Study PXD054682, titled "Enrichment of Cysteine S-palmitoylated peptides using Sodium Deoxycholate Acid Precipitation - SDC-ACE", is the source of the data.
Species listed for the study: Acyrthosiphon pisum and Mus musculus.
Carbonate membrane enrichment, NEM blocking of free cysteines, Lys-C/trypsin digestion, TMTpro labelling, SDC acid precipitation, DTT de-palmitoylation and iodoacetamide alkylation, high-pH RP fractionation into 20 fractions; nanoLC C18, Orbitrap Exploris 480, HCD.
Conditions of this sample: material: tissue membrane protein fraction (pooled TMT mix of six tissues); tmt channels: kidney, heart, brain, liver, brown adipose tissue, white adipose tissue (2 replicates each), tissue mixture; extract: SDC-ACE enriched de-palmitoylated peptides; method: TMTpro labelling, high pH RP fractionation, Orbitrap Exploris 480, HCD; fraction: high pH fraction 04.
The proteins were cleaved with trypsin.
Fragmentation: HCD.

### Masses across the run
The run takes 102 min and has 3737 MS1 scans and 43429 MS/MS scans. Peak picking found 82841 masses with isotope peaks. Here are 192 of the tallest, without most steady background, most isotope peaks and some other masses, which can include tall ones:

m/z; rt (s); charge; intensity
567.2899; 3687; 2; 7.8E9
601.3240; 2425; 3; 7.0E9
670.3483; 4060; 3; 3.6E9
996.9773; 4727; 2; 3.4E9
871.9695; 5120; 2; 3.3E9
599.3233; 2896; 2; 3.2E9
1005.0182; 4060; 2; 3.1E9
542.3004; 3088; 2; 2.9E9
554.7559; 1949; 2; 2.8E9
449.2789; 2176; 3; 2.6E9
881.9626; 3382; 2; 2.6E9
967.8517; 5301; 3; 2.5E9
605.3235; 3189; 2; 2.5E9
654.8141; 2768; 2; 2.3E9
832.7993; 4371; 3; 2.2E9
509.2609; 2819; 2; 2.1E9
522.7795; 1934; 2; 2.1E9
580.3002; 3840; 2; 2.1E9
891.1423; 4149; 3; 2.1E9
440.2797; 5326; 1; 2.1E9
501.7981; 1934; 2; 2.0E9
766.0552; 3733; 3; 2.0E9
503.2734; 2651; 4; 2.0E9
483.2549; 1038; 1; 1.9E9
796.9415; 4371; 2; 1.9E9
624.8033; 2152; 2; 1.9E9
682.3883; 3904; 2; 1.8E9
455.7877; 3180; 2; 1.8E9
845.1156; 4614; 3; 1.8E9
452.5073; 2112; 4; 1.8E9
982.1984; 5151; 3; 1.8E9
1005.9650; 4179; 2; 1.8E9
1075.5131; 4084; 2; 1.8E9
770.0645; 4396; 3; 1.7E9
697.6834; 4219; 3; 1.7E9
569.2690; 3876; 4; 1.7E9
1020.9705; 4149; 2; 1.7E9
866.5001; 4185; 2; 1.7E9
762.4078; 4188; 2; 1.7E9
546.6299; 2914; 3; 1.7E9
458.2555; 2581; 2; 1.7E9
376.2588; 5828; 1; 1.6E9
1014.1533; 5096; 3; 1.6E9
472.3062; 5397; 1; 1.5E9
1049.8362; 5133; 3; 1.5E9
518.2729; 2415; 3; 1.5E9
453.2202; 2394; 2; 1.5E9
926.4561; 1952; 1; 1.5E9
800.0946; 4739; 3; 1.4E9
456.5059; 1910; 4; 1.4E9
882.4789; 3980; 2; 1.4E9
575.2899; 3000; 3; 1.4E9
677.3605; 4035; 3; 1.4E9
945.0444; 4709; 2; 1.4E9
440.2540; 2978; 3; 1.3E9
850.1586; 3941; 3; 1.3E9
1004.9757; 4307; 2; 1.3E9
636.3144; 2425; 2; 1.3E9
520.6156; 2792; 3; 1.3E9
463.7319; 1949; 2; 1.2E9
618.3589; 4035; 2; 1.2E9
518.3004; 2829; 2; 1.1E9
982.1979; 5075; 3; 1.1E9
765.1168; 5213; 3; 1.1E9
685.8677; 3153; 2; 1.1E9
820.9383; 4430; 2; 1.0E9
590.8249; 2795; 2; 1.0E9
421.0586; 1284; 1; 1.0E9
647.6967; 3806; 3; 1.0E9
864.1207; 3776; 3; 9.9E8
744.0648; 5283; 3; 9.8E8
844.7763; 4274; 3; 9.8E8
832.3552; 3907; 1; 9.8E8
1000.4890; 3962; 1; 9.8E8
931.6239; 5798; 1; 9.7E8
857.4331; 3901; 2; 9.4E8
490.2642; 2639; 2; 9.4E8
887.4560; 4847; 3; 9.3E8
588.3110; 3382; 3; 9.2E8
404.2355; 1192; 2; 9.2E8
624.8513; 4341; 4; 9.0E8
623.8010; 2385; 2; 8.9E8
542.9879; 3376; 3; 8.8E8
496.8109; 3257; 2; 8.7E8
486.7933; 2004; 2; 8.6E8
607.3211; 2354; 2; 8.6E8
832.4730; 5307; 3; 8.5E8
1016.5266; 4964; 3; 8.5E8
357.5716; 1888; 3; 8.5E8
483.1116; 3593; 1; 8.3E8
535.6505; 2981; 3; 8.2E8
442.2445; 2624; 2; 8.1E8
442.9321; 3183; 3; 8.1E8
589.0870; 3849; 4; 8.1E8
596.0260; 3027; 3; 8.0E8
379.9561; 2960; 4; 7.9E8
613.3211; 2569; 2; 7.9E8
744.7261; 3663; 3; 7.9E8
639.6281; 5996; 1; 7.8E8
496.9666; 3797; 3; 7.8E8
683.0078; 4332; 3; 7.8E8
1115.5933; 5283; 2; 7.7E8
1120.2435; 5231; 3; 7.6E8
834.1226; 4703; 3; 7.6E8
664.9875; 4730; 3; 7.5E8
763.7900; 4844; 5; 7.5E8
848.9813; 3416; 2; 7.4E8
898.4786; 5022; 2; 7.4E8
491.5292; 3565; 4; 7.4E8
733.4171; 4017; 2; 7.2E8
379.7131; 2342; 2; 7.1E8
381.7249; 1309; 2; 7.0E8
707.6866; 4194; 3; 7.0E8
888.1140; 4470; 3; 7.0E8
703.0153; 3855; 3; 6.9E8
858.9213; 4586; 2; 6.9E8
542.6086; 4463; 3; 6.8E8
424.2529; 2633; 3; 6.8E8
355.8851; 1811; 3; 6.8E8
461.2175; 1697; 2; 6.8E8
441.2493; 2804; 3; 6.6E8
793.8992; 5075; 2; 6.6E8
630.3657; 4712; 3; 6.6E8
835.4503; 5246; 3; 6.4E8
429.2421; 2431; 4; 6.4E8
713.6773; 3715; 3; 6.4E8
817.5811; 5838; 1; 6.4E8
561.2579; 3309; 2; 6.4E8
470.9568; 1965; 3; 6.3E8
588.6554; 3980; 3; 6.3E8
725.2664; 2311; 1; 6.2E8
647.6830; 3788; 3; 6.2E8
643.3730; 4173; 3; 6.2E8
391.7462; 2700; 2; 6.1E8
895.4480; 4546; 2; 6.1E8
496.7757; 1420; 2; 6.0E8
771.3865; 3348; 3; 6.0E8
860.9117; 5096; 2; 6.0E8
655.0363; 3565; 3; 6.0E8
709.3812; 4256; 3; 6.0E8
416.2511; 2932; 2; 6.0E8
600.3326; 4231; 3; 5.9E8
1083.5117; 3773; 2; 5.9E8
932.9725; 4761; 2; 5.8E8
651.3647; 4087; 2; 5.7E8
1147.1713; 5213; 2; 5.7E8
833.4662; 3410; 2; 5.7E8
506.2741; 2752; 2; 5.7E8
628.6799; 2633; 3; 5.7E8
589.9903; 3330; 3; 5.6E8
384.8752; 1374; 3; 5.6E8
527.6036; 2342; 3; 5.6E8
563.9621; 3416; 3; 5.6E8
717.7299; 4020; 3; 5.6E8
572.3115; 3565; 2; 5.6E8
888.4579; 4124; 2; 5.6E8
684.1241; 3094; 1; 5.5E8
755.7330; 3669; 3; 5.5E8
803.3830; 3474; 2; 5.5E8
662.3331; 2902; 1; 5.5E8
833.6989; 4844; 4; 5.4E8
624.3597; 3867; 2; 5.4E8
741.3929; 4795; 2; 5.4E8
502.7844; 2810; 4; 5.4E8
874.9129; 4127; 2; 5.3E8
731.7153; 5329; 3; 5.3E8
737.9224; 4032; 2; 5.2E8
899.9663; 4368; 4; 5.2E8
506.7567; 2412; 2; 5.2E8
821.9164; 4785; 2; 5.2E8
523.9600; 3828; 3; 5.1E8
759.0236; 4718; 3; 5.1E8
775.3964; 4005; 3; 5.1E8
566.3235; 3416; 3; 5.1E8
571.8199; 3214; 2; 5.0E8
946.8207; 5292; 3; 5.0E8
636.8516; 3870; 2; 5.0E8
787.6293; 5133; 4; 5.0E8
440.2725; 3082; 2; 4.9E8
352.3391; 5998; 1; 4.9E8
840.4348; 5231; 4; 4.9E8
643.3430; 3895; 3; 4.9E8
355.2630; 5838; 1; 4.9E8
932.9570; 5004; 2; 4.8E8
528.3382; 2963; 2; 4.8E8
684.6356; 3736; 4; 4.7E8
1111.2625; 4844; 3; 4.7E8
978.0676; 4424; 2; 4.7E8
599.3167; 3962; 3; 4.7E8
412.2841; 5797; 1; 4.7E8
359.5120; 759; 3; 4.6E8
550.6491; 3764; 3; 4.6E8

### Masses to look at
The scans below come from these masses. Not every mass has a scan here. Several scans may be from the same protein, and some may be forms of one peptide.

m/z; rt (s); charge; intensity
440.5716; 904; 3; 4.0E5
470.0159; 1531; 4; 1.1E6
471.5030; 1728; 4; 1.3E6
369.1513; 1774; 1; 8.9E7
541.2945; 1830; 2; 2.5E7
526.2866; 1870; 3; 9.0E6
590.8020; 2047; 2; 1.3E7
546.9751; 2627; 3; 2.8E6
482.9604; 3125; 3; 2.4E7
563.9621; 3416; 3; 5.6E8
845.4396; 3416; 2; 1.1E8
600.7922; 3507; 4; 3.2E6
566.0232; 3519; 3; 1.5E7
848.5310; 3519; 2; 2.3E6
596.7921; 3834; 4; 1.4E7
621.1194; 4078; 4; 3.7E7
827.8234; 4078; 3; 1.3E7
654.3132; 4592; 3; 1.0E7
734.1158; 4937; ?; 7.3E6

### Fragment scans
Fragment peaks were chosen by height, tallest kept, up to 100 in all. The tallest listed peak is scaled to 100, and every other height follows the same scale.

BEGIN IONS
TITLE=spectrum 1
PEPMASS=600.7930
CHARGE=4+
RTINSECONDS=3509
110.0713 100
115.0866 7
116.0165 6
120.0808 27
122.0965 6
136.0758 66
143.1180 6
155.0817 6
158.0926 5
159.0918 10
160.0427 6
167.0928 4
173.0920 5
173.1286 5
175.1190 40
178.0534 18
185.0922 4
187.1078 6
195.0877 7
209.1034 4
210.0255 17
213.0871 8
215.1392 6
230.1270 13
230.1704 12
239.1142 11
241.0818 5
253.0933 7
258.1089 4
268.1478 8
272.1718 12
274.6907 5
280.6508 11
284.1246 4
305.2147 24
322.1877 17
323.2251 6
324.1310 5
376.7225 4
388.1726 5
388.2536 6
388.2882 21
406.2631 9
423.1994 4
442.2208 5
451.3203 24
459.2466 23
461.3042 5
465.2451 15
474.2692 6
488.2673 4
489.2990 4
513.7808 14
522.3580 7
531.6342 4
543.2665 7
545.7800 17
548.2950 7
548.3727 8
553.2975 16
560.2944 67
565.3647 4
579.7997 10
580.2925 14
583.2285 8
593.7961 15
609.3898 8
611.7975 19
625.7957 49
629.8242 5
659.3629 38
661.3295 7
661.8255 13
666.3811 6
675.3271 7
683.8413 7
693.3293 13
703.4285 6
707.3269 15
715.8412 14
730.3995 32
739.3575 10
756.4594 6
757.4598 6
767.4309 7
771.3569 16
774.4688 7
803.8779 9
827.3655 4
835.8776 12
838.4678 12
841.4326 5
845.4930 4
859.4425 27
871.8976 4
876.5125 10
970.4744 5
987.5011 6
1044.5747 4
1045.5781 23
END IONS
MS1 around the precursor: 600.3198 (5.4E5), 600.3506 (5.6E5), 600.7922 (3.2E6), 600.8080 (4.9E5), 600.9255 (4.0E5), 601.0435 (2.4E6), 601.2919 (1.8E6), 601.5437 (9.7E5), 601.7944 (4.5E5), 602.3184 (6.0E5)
Peptide call: [+304.2071]-TM[+15.9949]LTAHDC[+57.0215]YQEAVTHFR
Confidence: 99%
Close rivals: none
Protein: Legumain (Lgmn, O89017)
Fragment matches: H immonium 110.07; F immonium 120.08; Y immonium 136.08; int. TA-H2O 155.08; y1-NH3+ 158.09; int. TA 173.09; y1+ 175.12; int. AH 209.10; int. LT 215.14; y3++ 230.13; int. TH 239.11; int. HD 253.09; int. QE 258.11; y4++ 280.65; intact tag 305.21; y2+ 322.19; int. AHD 324.13; b1+ 406.26; y3-NH3+ 442.22; y3+ 459.25; b6++ 488.27; b2-CH4SO+ 489.30; y4-NH3+ 543.27; b7++ 545.78; b2+ 553.30; y4+ 560.29; b8++ 625.80; y5+ 659.36; b3+ 666.38; b4-CH4SO+ 703.43; b9++ 707.33; y6+ 730.40; b4+ 767.43; b10++ 771.36; b5-CH4SO+ 774.47; b11-NH3++ 827.37; b11++ 835.88; b5+ 838.47; y7-H2O+ 841.43; y7+ 859.44; y8-NH3+ 970.47; y8+ 987.50

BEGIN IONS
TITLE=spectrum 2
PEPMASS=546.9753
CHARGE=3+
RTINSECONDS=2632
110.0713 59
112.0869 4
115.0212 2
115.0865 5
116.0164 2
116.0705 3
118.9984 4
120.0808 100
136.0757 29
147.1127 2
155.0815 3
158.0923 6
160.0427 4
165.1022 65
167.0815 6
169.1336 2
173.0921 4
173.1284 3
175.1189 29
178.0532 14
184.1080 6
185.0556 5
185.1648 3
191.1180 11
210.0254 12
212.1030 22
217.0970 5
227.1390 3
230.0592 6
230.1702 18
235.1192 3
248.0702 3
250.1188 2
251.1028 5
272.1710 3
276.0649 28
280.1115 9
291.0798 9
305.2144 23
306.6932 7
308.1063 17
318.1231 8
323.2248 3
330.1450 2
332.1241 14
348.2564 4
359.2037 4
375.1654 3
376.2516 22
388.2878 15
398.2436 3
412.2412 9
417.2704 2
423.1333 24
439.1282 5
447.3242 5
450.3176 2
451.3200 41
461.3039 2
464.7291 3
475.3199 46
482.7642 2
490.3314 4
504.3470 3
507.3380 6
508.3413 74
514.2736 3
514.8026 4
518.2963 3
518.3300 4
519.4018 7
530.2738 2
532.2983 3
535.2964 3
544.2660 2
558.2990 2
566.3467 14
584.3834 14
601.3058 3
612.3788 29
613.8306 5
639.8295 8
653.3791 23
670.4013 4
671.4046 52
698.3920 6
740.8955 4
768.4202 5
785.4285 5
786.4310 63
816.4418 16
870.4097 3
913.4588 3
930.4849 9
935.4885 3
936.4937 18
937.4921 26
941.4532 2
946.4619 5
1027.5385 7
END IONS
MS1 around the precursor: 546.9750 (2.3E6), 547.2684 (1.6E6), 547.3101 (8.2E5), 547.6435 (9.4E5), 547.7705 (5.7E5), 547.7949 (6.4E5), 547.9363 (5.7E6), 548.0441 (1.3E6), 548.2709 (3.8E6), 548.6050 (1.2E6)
Peptide call: [+304.2071]-AVHPNYSDK[+304.2071]
Confidence: 99%
Close rivals: none
Protein: Aspartyl aminopeptidase (Dnpep, Q9Z2W0)
Fragment matches: H immonium 110.07; Y immonium 136.08; intact tag 305.21; b3++ 306.69; a1+ 348.26; int. PNY 375.17; b1+ 376.25; b5++ 412.24; a2+ 447.32; y1+ 451.32; b2+ 475.32; y6++ 514.27; y2+ 566.35; a3+ 584.38; b3+ 612.38; y3+ 653.38; y4+ 816.44; y5-NH3+ 913.46; y5+ 930.48; y6+ 1027.54

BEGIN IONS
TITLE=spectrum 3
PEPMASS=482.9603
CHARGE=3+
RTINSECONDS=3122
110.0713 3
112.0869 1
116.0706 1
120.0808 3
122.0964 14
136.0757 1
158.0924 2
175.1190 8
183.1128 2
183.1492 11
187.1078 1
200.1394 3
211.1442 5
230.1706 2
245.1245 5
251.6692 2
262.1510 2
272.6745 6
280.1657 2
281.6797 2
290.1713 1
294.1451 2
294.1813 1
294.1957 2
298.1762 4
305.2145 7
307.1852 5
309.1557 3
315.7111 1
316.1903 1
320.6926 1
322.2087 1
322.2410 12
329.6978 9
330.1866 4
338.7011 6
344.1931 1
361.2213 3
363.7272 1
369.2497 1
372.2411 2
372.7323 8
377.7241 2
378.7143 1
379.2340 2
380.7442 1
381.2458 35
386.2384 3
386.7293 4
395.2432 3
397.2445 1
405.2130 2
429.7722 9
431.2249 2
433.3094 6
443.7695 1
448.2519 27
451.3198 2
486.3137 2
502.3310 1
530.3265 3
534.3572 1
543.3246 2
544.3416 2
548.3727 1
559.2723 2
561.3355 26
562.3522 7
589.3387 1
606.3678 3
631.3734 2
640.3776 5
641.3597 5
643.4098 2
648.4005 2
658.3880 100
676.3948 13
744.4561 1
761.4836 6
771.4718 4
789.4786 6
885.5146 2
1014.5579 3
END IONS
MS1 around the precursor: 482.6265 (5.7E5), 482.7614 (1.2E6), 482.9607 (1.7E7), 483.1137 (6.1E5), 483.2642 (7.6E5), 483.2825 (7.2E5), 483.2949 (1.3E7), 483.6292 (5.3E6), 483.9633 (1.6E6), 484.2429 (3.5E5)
Peptide call: [+304.2071]-KENLPLSVSR
Confidence: 65%
Close rivals: K[+304.2071]ENLPLSVSR - 30%
The doubt is over which residue is modified.
Protein: Mitochondrial calcium uniporter regulator 1 (Mcur1, Q9CXD6)
Fragment matches, taking the likeliest candidate: R-NH3 immonium 112.09; y1-NH3+ 158.09; y1+ 175.12; int. LP-CO 183.15; int. SV 187.11; int. LP 211.14; y2-NH3+ 245.12; y2+ 262.15; b2-H2O++ 272.67; int. PLS-H2O 280.17; b2++ 281.68; int. PLS 298.18; intact tag 305.21; y6-H2O++ 320.69; y6++ 329.70; b3-NH3++ 330.19; b3++ 338.70; y3-NH3+ 344.19; y3+ 361.22; y7-NH3++ 377.72; y7++ 386.24; b4-NH3++ 386.73; b4++ 395.24; int. PLSV 397.24; y4-NH3+ 431.22; b1+ 433.31; b5++ 443.77; y4+ 448.25; a2+ 534.36; y5-H2O+ 543.32; b2-H2O+ 544.34; y5+ 561.34; b2+ 562.35; y6-H2O+ 640.38; y6-NH3+ 641.36; a3+ 648.40; y6+ 658.39; b3+ 676.39; a4+ 761.48; y7+ 771.47; b4+ 789.48; y8+ 885.51; y9+ 1014.56

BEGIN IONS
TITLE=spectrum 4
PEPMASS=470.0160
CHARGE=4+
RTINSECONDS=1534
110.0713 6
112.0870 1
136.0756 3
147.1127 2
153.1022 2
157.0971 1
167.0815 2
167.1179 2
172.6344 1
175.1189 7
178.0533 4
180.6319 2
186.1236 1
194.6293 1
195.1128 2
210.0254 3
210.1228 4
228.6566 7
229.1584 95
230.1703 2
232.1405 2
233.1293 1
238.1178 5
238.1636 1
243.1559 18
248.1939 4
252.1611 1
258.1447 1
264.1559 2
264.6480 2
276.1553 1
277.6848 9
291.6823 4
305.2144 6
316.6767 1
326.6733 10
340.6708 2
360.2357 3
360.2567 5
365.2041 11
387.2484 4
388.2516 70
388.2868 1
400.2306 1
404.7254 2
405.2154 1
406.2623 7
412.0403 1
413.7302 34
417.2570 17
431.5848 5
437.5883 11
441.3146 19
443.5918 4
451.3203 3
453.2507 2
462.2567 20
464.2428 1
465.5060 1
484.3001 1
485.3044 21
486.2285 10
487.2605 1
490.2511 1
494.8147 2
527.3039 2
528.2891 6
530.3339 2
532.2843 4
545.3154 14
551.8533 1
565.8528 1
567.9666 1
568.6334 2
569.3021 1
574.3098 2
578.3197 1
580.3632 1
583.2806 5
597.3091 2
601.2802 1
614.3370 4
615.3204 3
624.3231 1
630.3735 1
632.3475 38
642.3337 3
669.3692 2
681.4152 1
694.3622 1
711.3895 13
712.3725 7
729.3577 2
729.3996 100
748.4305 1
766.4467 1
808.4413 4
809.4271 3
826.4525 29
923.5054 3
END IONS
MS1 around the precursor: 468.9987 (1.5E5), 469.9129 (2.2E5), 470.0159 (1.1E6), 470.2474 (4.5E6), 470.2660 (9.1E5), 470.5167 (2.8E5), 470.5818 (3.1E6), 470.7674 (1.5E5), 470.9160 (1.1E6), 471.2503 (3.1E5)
Peptide call: unassigned

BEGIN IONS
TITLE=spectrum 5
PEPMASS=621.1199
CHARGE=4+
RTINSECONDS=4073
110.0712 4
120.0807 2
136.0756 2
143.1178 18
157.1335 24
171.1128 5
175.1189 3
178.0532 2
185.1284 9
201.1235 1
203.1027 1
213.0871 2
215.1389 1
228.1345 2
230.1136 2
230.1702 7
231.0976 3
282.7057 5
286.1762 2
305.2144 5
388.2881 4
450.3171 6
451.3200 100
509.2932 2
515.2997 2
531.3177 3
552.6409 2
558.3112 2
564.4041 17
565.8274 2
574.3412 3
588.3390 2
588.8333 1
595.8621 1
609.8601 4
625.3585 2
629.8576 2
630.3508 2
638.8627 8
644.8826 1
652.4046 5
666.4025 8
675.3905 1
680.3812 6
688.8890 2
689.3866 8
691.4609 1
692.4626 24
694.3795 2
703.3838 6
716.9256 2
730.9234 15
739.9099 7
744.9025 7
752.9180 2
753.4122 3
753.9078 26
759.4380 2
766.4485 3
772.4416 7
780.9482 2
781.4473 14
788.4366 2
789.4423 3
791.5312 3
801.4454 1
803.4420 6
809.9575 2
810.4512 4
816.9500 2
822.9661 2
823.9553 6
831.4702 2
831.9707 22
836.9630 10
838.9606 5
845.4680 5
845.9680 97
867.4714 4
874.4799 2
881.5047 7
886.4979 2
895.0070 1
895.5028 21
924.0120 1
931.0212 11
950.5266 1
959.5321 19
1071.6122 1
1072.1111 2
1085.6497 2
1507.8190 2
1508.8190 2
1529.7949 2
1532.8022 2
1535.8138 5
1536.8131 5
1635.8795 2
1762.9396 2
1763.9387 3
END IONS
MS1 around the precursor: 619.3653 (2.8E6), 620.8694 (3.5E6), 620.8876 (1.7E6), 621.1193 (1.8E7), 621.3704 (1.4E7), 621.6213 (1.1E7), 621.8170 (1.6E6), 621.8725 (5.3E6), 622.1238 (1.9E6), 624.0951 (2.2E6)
Peptide call: ALTQTDRK[+304.2071]IETEVAGLK[+304.2071]
Confidence: 99%
Close rivals: none
Protein: Mitochondrial calcium uniporter regulator 1 (Mcur1, Q9CXD6)
Fragment matches: int. VA-CO 143.12; a2+ 157.13; int. VA 171.11; b2+ 185.13; int. ET-CO 203.10; int. ET-H2O 213.09; int. LT 215.14; int. VAG 228.13; int. TQ 230.11; int. ET 231.10; y2++ 282.71; b3+ 286.18; intact tag 305.21; y1+ 451.32; y2+ 564.40; b8++ 609.86; b9++ 666.40; y4+ 692.46; b10++ 730.92; y15+++ 766.45; b11-H2O++ 772.44; b11++ 781.45; y5+ 791.53; b12-H2O++ 836.96; b12++ 845.97; b13-H2O++ 886.50; b13++ 895.50; b14++ 931.02; b15-H2O++ 950.53; b15++ 959.53

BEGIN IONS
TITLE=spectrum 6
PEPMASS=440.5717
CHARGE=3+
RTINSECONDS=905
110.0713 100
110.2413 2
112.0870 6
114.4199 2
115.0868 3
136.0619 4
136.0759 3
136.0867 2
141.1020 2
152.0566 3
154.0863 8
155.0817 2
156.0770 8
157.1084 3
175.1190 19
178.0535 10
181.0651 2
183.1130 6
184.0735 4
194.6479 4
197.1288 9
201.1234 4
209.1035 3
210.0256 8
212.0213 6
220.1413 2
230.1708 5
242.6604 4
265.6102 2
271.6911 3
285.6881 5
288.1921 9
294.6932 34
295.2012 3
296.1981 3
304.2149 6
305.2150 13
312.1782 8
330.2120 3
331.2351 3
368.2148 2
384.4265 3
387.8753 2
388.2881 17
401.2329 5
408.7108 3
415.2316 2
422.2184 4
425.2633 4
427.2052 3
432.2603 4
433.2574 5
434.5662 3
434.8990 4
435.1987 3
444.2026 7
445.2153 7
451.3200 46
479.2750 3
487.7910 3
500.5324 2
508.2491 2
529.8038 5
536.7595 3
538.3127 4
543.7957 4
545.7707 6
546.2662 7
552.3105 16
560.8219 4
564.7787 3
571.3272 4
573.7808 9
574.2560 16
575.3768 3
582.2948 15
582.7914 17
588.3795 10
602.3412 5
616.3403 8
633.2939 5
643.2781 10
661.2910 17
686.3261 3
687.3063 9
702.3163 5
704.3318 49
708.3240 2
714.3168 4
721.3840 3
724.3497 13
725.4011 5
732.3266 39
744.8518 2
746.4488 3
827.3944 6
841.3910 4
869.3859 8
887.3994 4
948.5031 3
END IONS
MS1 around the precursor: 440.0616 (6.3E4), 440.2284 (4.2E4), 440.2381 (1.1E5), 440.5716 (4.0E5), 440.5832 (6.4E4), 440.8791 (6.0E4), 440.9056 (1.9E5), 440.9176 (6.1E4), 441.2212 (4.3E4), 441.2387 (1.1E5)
Peptide call: RGSGSESAHK[+304.2071]
Confidence: 99%
Close rivals: none
Protein: Regulator of G-protein signaling 7-binding protein (Rgs7bp, Q8BQP9)
Fragment matches: H immonium 110.07; R-NH3 immonium 112.09; int. AH 209.10; y2++ 294.69; intact tag 305.22; y3++ 330.21; b5-H2O+ 427.21; prec-H2O+++ 434.57; prec-NH3+++ 434.90; b9++ 435.20; b5+ 445.22; y1+ 451.32; a6+ 546.27; b6+ 574.26; y2+ 588.38; a7+ 633.29; b7-H2O+ 643.28; b7+ 661.29; a8+ 704.33; b8-H2O+ 714.32; b8+ 732.33; y4+ 746.45; a9+ 841.39; b9+ 869.39

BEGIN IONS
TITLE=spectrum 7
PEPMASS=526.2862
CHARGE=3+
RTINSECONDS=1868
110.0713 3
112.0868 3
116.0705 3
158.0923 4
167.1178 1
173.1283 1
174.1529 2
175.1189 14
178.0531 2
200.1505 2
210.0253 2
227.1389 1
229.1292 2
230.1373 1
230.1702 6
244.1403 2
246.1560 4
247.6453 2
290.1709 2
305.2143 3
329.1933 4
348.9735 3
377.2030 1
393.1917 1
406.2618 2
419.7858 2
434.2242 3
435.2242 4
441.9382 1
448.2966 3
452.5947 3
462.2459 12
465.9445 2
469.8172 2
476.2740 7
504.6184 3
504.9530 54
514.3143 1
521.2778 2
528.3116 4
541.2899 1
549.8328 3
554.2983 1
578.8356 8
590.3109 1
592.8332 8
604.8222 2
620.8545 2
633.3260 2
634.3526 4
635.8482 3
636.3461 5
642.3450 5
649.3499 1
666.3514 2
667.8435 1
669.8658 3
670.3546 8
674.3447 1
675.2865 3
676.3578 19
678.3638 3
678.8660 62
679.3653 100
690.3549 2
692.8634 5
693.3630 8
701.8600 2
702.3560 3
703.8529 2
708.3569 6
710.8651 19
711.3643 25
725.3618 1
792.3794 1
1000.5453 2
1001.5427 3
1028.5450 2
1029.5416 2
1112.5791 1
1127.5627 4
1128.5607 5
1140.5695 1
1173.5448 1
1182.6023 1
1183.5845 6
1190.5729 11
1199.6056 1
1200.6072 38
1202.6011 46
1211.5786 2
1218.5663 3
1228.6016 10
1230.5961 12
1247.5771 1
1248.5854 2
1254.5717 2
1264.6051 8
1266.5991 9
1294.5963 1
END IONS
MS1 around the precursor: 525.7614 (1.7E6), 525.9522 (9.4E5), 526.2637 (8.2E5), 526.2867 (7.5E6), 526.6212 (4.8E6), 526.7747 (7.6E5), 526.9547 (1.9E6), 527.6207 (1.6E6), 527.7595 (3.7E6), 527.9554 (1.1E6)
Peptide call: [+304.2071]-TK[+304.2071]GC[+57.0215]EM[+15.9949]AR
Confidence: 90%
Close rivals: none
Protein: Regulator of G-protein signaling 7-binding protein (Rgs7bp, Q8BQP9)
Fragment matches: R-NH3 immonium 112.09; y1-NH3+ 158.09; y1+ 175.12; y2-NH3+ 229.13; y2+ 246.16; intact tag 305.21; y3-CH4SO+ 329.19; y3+ 393.19; b1+ 406.26; b2++ 419.79; b3++ 448.30; prec-CH4SO+++ 504.95; b4++ 528.31; b5++ 592.83; b6++ 666.35; y6-CH4SO+ 675.29; b7-H2O++ 692.86; b7-NH3++ 693.36

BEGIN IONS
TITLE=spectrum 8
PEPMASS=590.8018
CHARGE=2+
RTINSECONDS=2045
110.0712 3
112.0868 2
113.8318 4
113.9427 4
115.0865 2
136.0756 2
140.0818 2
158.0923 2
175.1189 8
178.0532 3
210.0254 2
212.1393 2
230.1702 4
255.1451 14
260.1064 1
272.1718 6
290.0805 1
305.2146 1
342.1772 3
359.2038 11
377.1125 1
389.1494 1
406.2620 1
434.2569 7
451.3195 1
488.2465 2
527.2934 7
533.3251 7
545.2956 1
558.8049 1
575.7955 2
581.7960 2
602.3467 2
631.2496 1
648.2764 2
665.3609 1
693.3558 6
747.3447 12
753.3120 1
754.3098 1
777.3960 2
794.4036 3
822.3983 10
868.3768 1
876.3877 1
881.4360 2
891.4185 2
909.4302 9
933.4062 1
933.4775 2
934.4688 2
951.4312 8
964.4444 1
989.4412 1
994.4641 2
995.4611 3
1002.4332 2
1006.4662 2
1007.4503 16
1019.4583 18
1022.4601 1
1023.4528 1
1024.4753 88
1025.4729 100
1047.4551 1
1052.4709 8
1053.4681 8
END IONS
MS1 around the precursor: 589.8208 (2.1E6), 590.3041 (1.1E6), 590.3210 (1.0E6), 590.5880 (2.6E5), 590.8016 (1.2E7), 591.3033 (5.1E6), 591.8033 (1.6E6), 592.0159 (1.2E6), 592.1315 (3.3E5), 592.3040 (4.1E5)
Peptide call: [+304.2071]-EVC[+57.0215]ESPR
Confidence: 99%
Close rivals: none
Protein: Synaptotagmin-11 (Syt11, Q9R0N3)
Fragment matches: R-NH3 immonium 112.09; y1-NH3+ 158.09; y1+ 175.12; y2-NH3+ 255.15; y2+ 272.17; intact tag 305.21; y3-NH3+ 342.18; y3+ 359.20; int. C[+57.0215]ES 377.11; int. VC[+57.0215]E 389.15; a1+ 406.26; b1+ 434.26; y4+ 488.25; b2+ 533.33; prec-H2O++ 581.80; y5-NH3+ 631.25; y5+ 648.28; a3+ 665.36; b3+ 693.36; y6+ 747.34; a4+ 794.40; b4+ 822.40; a5+ 881.44; b5-H2O+ 891.42; b5+ 909.43

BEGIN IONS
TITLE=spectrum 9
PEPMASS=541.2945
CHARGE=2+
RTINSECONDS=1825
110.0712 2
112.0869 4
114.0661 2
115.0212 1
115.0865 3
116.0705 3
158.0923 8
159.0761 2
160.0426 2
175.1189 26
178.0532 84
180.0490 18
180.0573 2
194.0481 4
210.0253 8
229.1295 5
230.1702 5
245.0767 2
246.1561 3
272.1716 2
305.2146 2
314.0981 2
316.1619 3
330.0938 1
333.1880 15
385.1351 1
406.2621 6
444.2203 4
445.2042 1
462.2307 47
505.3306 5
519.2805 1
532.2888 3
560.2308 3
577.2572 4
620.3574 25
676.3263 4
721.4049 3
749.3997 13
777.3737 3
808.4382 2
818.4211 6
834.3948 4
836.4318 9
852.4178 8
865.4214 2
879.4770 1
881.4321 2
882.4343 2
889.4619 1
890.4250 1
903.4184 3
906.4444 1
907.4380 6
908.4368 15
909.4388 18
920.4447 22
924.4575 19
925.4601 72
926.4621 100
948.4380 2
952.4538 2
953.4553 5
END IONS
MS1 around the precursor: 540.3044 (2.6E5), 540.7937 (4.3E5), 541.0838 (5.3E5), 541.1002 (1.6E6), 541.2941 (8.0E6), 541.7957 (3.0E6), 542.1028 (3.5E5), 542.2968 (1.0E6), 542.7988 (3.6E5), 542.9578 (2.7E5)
Peptide call: [+304.2071]-TVDESAR
Confidence: 99%
Close rivals: none
Protein: Protein PALS2 (Pals2, Q9JLB0)
Fragment matches: R-NH3 immonium 112.09; y1-NH3+ 158.09; y1+ 175.12; y2-NH3+ 229.13; y2+ 246.16; intact tag 305.21; y3-NH3+ 316.16; y3+ 333.19; b1+ 406.26; y4-H2O+ 444.22; y4-NH3+ 445.20; y4+ 462.23; b2+ 505.33; prec-H2O++ 532.29; y5-NH3+ 560.23; y5+ 577.26; b3+ 620.36; y6+ 676.33; a4+ 721.40; b4+ 749.40; a5+ 808.44; b5-H2O+ 818.42; b5+ 836.43; b6-H2O+ 889.46

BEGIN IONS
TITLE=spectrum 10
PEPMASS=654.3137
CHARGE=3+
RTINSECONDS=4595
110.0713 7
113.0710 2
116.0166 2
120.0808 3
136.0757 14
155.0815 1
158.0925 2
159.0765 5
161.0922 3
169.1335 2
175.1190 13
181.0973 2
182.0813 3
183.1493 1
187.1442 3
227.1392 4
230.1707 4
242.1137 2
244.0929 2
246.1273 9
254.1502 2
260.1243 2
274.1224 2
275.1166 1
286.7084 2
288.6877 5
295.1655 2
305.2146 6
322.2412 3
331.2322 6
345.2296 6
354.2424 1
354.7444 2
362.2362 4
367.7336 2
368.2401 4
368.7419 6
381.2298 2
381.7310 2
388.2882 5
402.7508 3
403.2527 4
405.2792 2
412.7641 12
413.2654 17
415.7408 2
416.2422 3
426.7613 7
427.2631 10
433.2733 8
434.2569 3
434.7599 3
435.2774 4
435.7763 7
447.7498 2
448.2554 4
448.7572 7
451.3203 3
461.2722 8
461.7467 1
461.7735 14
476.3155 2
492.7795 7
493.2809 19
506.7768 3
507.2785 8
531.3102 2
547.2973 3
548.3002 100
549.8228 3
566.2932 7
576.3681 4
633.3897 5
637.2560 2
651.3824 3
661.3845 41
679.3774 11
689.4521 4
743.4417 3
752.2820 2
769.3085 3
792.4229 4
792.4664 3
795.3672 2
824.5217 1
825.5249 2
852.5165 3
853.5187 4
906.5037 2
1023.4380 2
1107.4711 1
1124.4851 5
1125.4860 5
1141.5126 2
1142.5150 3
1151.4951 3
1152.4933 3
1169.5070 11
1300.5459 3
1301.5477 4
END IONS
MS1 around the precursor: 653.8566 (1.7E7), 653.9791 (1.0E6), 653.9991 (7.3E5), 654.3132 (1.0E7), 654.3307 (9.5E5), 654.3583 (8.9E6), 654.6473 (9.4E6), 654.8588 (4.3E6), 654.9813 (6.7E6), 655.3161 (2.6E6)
Peptide call: no confident match

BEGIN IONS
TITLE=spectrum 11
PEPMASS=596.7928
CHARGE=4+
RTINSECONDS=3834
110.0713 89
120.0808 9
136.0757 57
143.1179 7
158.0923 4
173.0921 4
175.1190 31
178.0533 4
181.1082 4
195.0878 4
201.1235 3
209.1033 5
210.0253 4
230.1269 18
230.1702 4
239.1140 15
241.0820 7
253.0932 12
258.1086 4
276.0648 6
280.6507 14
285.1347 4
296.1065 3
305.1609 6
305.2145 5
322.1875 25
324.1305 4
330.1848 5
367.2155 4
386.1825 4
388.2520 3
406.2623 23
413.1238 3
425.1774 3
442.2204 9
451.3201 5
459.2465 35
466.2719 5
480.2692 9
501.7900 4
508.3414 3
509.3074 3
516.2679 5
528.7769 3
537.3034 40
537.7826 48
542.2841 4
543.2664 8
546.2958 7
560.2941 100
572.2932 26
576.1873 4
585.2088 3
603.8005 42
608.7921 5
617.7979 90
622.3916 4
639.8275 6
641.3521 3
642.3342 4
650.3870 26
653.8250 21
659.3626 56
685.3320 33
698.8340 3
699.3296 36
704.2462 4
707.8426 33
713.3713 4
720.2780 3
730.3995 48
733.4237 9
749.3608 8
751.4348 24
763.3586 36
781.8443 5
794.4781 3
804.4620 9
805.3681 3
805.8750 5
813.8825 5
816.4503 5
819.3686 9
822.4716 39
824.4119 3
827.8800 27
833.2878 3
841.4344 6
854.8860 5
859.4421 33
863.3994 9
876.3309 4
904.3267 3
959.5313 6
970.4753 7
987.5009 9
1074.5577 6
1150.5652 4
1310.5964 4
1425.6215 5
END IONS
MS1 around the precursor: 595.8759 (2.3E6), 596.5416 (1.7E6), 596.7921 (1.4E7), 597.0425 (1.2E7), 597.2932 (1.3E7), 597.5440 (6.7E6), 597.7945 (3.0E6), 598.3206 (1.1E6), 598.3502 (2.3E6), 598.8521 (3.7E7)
Against scan 1, the neutral mass is about 16.00 Da lighter. Shared peaks include that scan's y3+, y3++, y4+, y4++, y5+, y6+, y7+ and y8+. Shifted by that mass, divided by the ion's charge: scan 1's b2+ to 537.30, b3+ to 650.39, b4+ to 751.43, b5+ to 822.47, b6++ to 480.27.
Peptide call: [+304.2071]-TMLTAHDC[+57.0215]YQEAVTHFR
Confidence: 99%
Close rivals: none
Protein: Legumain (Lgmn, O89017)
Fragment matches: H immonium 110.07; F immonium 120.08; Y immonium 136.08; y1-NH3+ 158.09; int. TA 173.09; y1+ 175.12; int. AH-CO 181.11; int. VT 201.12; int. AH 209.10; y3++ 230.13; int. TH 239.11; int. HD 253.09; int. QE 258.11; int. DC[+57.0215] 276.06; y4++ 280.65; int. HF 285.13; y2-NH3+ 305.16; intact tag 305.21; y2+ 322.19; int. AHD 324.13; y5++ 330.18; int. THF 386.18; b1+ 406.26; int. HDC[+57.0215] 413.12; int. TAHD 425.18; y3-NH3+ 442.22; y3+ 459.25; b6++ 480.27; a2+ 509.31; b7-H2O++ 528.78; b2+ 537.30; b7++ 537.78; y4-H2O+ 542.28; y4-NH3+ 543.27; y4+ 560.29; int. HDC[+57.0215]Y 576.19; b8-H2O++ 608.79; b8++ 617.80; a3+ 622.39; y5-H2O+ 641.35; y5-NH3+ 642.33; b3+ 650.39; y5+ 659.36; b9++ 699.33; y6-NH3+ 713.37; y6+ 730.40; b4-H2O+ 733.42; b4+ 751.43; b10++ 763.36; y12++ 781.84; a5+ 794.48; b5-H2O+ 804.46; b11-NH3++ 819.37; b5+ 822.47; b11++ 827.88; y7-H2O+ 841.43; b12-NH3++ 854.89; y7+ 859.44; b12++ 863.40; b6+ 959.53; y8-NH3+ 970.48; y8+ 987.50; b7+ 1074.56; y9+ 1150.57; y10+ 1310.60; y11+ 1425.62

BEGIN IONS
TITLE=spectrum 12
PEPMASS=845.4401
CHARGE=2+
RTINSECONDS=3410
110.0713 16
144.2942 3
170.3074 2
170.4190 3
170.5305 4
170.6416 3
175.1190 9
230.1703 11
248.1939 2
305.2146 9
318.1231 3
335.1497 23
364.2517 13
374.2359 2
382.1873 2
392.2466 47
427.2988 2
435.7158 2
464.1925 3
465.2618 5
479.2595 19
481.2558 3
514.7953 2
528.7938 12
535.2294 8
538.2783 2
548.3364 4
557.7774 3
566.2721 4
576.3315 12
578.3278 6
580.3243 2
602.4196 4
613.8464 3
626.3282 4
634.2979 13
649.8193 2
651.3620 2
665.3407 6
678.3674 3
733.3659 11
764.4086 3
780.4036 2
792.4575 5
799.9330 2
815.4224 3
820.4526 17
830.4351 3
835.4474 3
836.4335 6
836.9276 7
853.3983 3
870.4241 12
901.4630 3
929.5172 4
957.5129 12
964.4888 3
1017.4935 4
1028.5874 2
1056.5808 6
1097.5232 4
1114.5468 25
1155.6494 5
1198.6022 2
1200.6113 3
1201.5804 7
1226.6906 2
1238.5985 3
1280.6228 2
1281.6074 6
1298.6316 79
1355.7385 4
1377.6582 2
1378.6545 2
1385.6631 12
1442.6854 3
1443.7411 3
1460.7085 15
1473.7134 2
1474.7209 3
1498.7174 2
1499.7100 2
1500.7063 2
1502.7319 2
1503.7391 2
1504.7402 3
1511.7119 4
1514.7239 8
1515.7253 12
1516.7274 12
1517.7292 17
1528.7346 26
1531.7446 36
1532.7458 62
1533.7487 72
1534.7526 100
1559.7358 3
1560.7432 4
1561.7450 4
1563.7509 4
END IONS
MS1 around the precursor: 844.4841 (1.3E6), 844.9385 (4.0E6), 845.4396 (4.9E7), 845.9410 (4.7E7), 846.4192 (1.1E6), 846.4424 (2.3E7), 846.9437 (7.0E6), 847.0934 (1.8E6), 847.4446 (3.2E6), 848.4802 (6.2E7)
Peptide call: [+304.2071]-SPSPFHVVAEC[+57.0215]R
Confidence: 99%
Close rivals: none
Protein: Aspartyl aminopeptidase (Dnpep, Q9Z2W0)
Fragment matches: H immonium 110.07; y1+ 175.12; intact tag 305.21; y2-NH3+ 318.12; y2+ 335.15; a1+ 364.25; int. PFH 382.19; b1+ 392.25; y7++ 435.72; y3+ 464.19; b6++ 479.26; int. PFHV 481.26; b7++ 528.79; y4+ 535.23; a3+ 548.34; y9++ 557.78; int. PSPFH 566.27; b3+ 576.33; b8++ 578.33; int. PFHVV 580.32; b9++ 613.85; y5+ 634.30; y11++ 649.82; int. PFHVVA 651.36; int. PSPFHV 665.34; b10++ 678.37; y6+ 733.37; a5+ 792.46; b5+ 820.45; prec-H2O++ 836.43; prec-NH3++ 836.93; y7-NH3+ 853.40; y7+ 870.42; a6+ 929.52; b6+ 957.51; y8+ 1017.49; a7+ 1028.59; b7+ 1056.58; y9-NH3+ 1097.52; y9+ 1114.55; b8+ 1155.65; y10+ 1201.58; b9+ 1226.69; y11-H2O+ 1280.62; y11-NH3+ 1281.61; y11+ 1298.63; b10+ 1355.74

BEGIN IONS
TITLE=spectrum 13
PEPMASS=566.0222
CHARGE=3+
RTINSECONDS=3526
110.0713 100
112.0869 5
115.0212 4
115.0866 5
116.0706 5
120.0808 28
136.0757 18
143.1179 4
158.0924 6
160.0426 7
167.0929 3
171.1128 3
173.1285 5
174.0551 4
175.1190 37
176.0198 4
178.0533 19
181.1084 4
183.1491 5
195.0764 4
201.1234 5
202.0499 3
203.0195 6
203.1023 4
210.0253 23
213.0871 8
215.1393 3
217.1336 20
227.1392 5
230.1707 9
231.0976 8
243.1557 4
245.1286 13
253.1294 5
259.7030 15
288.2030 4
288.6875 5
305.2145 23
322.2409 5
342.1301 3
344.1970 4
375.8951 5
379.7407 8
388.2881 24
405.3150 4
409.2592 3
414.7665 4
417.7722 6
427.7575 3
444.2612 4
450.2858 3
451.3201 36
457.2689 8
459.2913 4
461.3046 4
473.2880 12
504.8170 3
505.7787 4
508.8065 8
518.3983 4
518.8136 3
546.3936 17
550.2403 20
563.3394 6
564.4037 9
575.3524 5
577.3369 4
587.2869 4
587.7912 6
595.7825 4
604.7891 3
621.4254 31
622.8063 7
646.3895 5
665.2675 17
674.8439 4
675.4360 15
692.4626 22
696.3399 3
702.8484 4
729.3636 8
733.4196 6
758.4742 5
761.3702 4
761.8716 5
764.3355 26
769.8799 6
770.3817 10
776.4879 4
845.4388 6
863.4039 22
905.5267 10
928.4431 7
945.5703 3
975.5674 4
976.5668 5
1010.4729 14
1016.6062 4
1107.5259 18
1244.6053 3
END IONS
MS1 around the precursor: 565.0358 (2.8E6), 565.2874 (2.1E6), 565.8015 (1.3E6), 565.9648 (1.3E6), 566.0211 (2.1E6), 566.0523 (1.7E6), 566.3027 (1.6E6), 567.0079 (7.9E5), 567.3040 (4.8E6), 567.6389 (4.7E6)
Against scan 5, the neutral mass is about 785.41 Da lighter. Recurring here: scan 5's y1+, y2+ and y4+.
Peptide call: K[+304.2071]IETEVAGLK[+304.2071]
Confidence: 98%
Close rivals: none
Protein: Mitochondrial calcium uniporter regulator 1 (Mcur1, Q9CXD6)
Fragment matches: intact tag 305.21; b4-H2O++ 379.74; a1+ 405.32; b5-H2O++ 444.26; y1+ 451.32; a2+ 518.40; b2+ 546.39; y2+ 564.40; y3+ 621.43; b3+ 675.44; y4+ 692.46; b4-H2O+ 758.47; b4+ 776.49; b5+ 905.53

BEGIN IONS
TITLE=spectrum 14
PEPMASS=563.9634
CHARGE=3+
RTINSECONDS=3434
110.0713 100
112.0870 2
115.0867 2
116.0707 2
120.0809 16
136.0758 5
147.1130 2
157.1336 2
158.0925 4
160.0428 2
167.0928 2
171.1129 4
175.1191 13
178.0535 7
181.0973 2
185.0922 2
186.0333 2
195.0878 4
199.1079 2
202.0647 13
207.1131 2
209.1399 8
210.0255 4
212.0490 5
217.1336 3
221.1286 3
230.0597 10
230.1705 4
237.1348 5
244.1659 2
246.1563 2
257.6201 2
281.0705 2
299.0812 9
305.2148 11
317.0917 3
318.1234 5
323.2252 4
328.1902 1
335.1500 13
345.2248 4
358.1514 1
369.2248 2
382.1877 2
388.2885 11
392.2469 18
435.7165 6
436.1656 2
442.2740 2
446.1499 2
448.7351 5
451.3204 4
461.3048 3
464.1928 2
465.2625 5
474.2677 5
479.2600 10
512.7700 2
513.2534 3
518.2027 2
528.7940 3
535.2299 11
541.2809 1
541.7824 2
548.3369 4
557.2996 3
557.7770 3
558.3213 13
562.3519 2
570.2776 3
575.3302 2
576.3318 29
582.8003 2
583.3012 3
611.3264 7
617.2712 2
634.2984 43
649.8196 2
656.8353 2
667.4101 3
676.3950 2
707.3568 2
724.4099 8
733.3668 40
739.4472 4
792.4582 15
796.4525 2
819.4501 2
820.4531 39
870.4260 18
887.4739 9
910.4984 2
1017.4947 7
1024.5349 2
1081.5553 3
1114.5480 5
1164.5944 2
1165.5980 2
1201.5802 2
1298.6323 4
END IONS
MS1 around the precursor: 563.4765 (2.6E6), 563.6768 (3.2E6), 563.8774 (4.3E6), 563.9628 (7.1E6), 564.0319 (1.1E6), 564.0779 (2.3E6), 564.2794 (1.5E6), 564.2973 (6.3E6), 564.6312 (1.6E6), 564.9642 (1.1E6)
Same neutral mass as scan 12, in a different charge state and at about the same time. Shared peaks include that scan's y7+, y7++, y8+, y9+, y9++, y10+, y11+ and y11++.
Peptide call: [+304.2071]-SPSPFHVVAEC[+57.0215]R
Confidence: 99%
Close rivals: none
Protein: Aspartyl aminopeptidase (Dnpep, Q9Z2W0)
Fragment matches: H immonium 110.07; R-NH3 immonium 112.09; F immonium 120.08; y1-NH3+ 158.09; int. VA 171.11; y1+ 175.12; int. PS 185.09; int. HV-CO 209.14; int. HV 237.13; intact tag 305.21; y2-NH3+ 318.12; y2+ 335.15; int. PFH 382.19; b1+ 392.25; y7++ 435.72; a2+ 461.30; y3+ 464.19; b6++ 479.26; y4-NH3+ 518.20; b7++ 528.79; y4+ 535.23; a3+ 548.34; y9++ 557.78; b3-H2O+ 558.32; b3+ 576.33; y5-NH3+ 617.27; y5+ 634.30; y11++ 649.82; y6+ 733.37; a5+ 792.46; b5+ 820.45; y7+ 870.43; y8+ 1017.49; y9+ 1114.55; y10+ 1201.58; y11+ 1298.63

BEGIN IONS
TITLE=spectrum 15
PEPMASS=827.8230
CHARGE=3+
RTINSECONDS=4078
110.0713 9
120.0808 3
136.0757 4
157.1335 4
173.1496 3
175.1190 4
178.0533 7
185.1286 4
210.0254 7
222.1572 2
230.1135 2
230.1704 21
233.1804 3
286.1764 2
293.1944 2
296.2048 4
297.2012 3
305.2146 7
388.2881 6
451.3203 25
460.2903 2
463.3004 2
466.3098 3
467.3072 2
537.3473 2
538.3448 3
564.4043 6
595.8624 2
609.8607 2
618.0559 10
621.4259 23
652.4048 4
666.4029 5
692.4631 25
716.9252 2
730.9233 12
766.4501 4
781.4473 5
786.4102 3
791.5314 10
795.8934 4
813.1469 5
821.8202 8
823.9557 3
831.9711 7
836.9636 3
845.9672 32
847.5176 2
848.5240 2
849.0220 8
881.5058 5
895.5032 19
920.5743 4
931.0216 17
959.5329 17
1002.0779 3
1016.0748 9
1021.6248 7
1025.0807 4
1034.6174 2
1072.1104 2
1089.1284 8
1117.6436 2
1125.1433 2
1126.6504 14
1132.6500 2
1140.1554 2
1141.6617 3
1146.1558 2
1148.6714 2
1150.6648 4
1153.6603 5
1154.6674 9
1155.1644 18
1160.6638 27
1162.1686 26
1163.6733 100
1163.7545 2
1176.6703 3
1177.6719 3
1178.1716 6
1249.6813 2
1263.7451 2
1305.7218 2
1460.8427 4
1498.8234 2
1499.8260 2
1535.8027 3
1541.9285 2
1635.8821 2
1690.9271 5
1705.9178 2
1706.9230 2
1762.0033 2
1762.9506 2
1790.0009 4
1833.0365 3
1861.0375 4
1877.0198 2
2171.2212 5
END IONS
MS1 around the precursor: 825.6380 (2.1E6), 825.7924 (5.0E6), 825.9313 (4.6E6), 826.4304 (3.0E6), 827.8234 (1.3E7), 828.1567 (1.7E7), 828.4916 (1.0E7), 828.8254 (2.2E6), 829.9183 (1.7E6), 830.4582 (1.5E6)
Same neutral mass as scan 5, in a different charge state and at about the same time. The peaks in common include scan 5's b13++, b14++, b15++, y1+, y2+, y4+, y5+ and y15+++.
Peptide call: ALTQTDRK[+304.2071]IETEVAGLK[+304.2071]
Confidence: 99%
Close rivals: none
Protein: Mitochondrial calcium uniporter regulator 1 (Mcur1, Q9CXD6)
Fragment matches: a2+ 157.13; b2+ 185.13; b3+ 286.18; intact tag 305.21; y1+ 451.32; y2+ 564.40; b8++ 609.86; y3+ 621.43; b9++ 666.40; y4+ 692.46; b10++ 730.92; y15+++ 766.45; b11++ 781.45; b7+ 786.41; y5+ 791.53; prec-H2O+++ 821.82; b12-H2O++ 836.96; b12++ 845.97; y10++ 848.52; b13++ 895.50; y6+ 920.57; b14++ 931.02; b15++ 959.53; b16++ 1016.07; y7+ 1021.62; y13++ 1034.62; y8-H2O+ 1132.65; y15-H2O++ 1140.16; y8+ 1150.66; y9+ 1263.75; b10+ 1460.84; b12+ 1690.93; a13+ 1762.00; b13+ 1790.00; a14+ 1833.04; b14+ 1861.04

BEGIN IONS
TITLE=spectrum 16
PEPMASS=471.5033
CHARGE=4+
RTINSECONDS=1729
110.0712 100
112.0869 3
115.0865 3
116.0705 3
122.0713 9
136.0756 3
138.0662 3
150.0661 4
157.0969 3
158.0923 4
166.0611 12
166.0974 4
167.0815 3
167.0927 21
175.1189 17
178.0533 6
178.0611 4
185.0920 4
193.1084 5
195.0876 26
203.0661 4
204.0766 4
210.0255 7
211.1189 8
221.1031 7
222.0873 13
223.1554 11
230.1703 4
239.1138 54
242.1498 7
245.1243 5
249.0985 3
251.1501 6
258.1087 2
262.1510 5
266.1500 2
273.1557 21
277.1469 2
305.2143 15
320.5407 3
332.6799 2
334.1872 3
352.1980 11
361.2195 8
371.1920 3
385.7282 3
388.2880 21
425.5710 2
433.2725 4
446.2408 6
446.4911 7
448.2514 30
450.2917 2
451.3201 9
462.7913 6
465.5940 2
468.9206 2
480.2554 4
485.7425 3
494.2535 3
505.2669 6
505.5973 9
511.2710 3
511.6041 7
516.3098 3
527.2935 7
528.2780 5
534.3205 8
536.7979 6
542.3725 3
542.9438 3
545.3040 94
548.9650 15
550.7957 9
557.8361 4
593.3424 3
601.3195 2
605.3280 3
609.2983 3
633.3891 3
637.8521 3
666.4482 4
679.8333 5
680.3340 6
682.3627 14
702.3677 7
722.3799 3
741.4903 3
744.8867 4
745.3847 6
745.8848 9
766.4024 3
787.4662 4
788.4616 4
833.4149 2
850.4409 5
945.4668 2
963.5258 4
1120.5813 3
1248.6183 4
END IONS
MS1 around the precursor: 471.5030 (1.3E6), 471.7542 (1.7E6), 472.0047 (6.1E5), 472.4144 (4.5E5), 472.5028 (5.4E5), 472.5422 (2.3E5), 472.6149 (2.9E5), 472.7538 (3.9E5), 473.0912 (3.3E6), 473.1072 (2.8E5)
Peptide call: THIQEC[+57.0215]K[+304.2071]HPSVSR
Confidence: 99%
Close rivals: none
Protein: Mucolipin-1 (Mcoln1, Q99J21)
Fragment matches: H immonium 110.07; R-NH3 immonium 112.09; int. PS-CO 157.10; y1-NH3+ 158.09; int. PS-H2O 167.08; y1+ 175.12; int. PS 185.09; a2+ 211.12; b2-H2O+ 221.10; int. HI-CO 223.16; b2+ 239.11; int. IQ 242.15; y2-NH3+ 245.12; int. HI 251.15; int. QE 258.11; y2+ 262.15; y5++ 273.16; intact tag 305.21; y6-H2O++ 332.68; b3-H2O+ 334.19; b3+ 352.20; y3+ 361.22; int. IQE 371.19; y8+++ 425.57; y12++++ 446.24; y12++++ isotope 446.49; y4+ 448.25; b4+ 480.26; y10+++ 511.27; y5-H2O+ 527.29; y5-NH3+ 528.28; y5+ 545.30; y11+++ 548.97; y7++ 557.84; int. C[+57.0215]K[+304.2071] 593.34; b7++ 601.32; b5+ 609.30; y8++ 637.85; y6+ 682.36; y9++ 702.37; int. EC[+57.0215]K[+304.2071] 722.38; y10++ 766.40; int. QEC[+57.0215]K[+304.2071] 850.44

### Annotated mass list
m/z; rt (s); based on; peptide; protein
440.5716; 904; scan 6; RGSGSESAHK[+304.2071]; Rgs7bp
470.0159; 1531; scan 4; not assigned; -
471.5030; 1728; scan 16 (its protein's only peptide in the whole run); THIQEC[+57.0215]K[+304.2071]HPSVSR; Mcoln1 (rests on one peptide)
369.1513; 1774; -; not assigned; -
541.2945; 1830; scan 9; [+304.2071]-TVDESAR; Pals2
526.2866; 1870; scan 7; [+304.2071]-TK[+304.2071]GC[+57.0215]EM[+15.9949]AR; Rgs7bp
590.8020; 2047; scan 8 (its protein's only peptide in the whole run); [+304.2071]-EVC[+57.0215]ESPR; Syt11 (rests on one peptide)
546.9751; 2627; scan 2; [+304.2071]-AVHPNYSDK[+304.2071]; Dnpep
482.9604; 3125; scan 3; [+304.2071]-KENLPLSVSR (site uncertain); Mcur1
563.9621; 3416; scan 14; [+304.2071]-SPSPFHVVAEC[+57.0215]R; Dnpep
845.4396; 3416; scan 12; [+304.2071]-SPSPFHVVAEC[+57.0215]R; Dnpep
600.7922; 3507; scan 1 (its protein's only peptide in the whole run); [+304.2071]-TM[+15.9949]LTAHDC[+57.0215]YQEAVTHFR; Lgmn (rests on one peptide)
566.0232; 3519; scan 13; K[+304.2071]IETEVAGLK[+304.2071]; Mcur1
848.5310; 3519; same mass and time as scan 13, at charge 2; K[+304.2071]IETEVAGLK[+304.2071]; Mcur1
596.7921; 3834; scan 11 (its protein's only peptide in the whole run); [+304.2071]-TMLTAHDC[+57.0215]YQEAVTHFR; Lgmn (rests on one peptide)
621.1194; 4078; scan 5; ALTQTDRK[+304.2071]IETEVAGLK[+304.2071]; Mcur1
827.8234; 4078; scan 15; ALTQTDRK[+304.2071]IETEVAGLK[+304.2071]; Mcur1
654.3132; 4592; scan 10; not assigned; -
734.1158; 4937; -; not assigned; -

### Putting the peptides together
- Scans 2, 12 and 14: 2 peptides of Aspartyl aminopeptidase (Dnpep, Q9Z2W0). These scans cover residues 26-37 and 348-356 of its 473 residues.
- Scans 3, 5, 13 and 15: 3 peptides of Mitochondrial calcium uniporter regulator 1 (Mcur1, Q9CXD6). These scans cover residues 134-143 and 291-307 of its 340 residues.
- Scans 6 and 7: 2 peptides of Regulator of G-protein signaling 7-binding protein (Rgs7bp, Q8BQP9). These scans cover residues 36-45 and 93-100 of its 257 residues.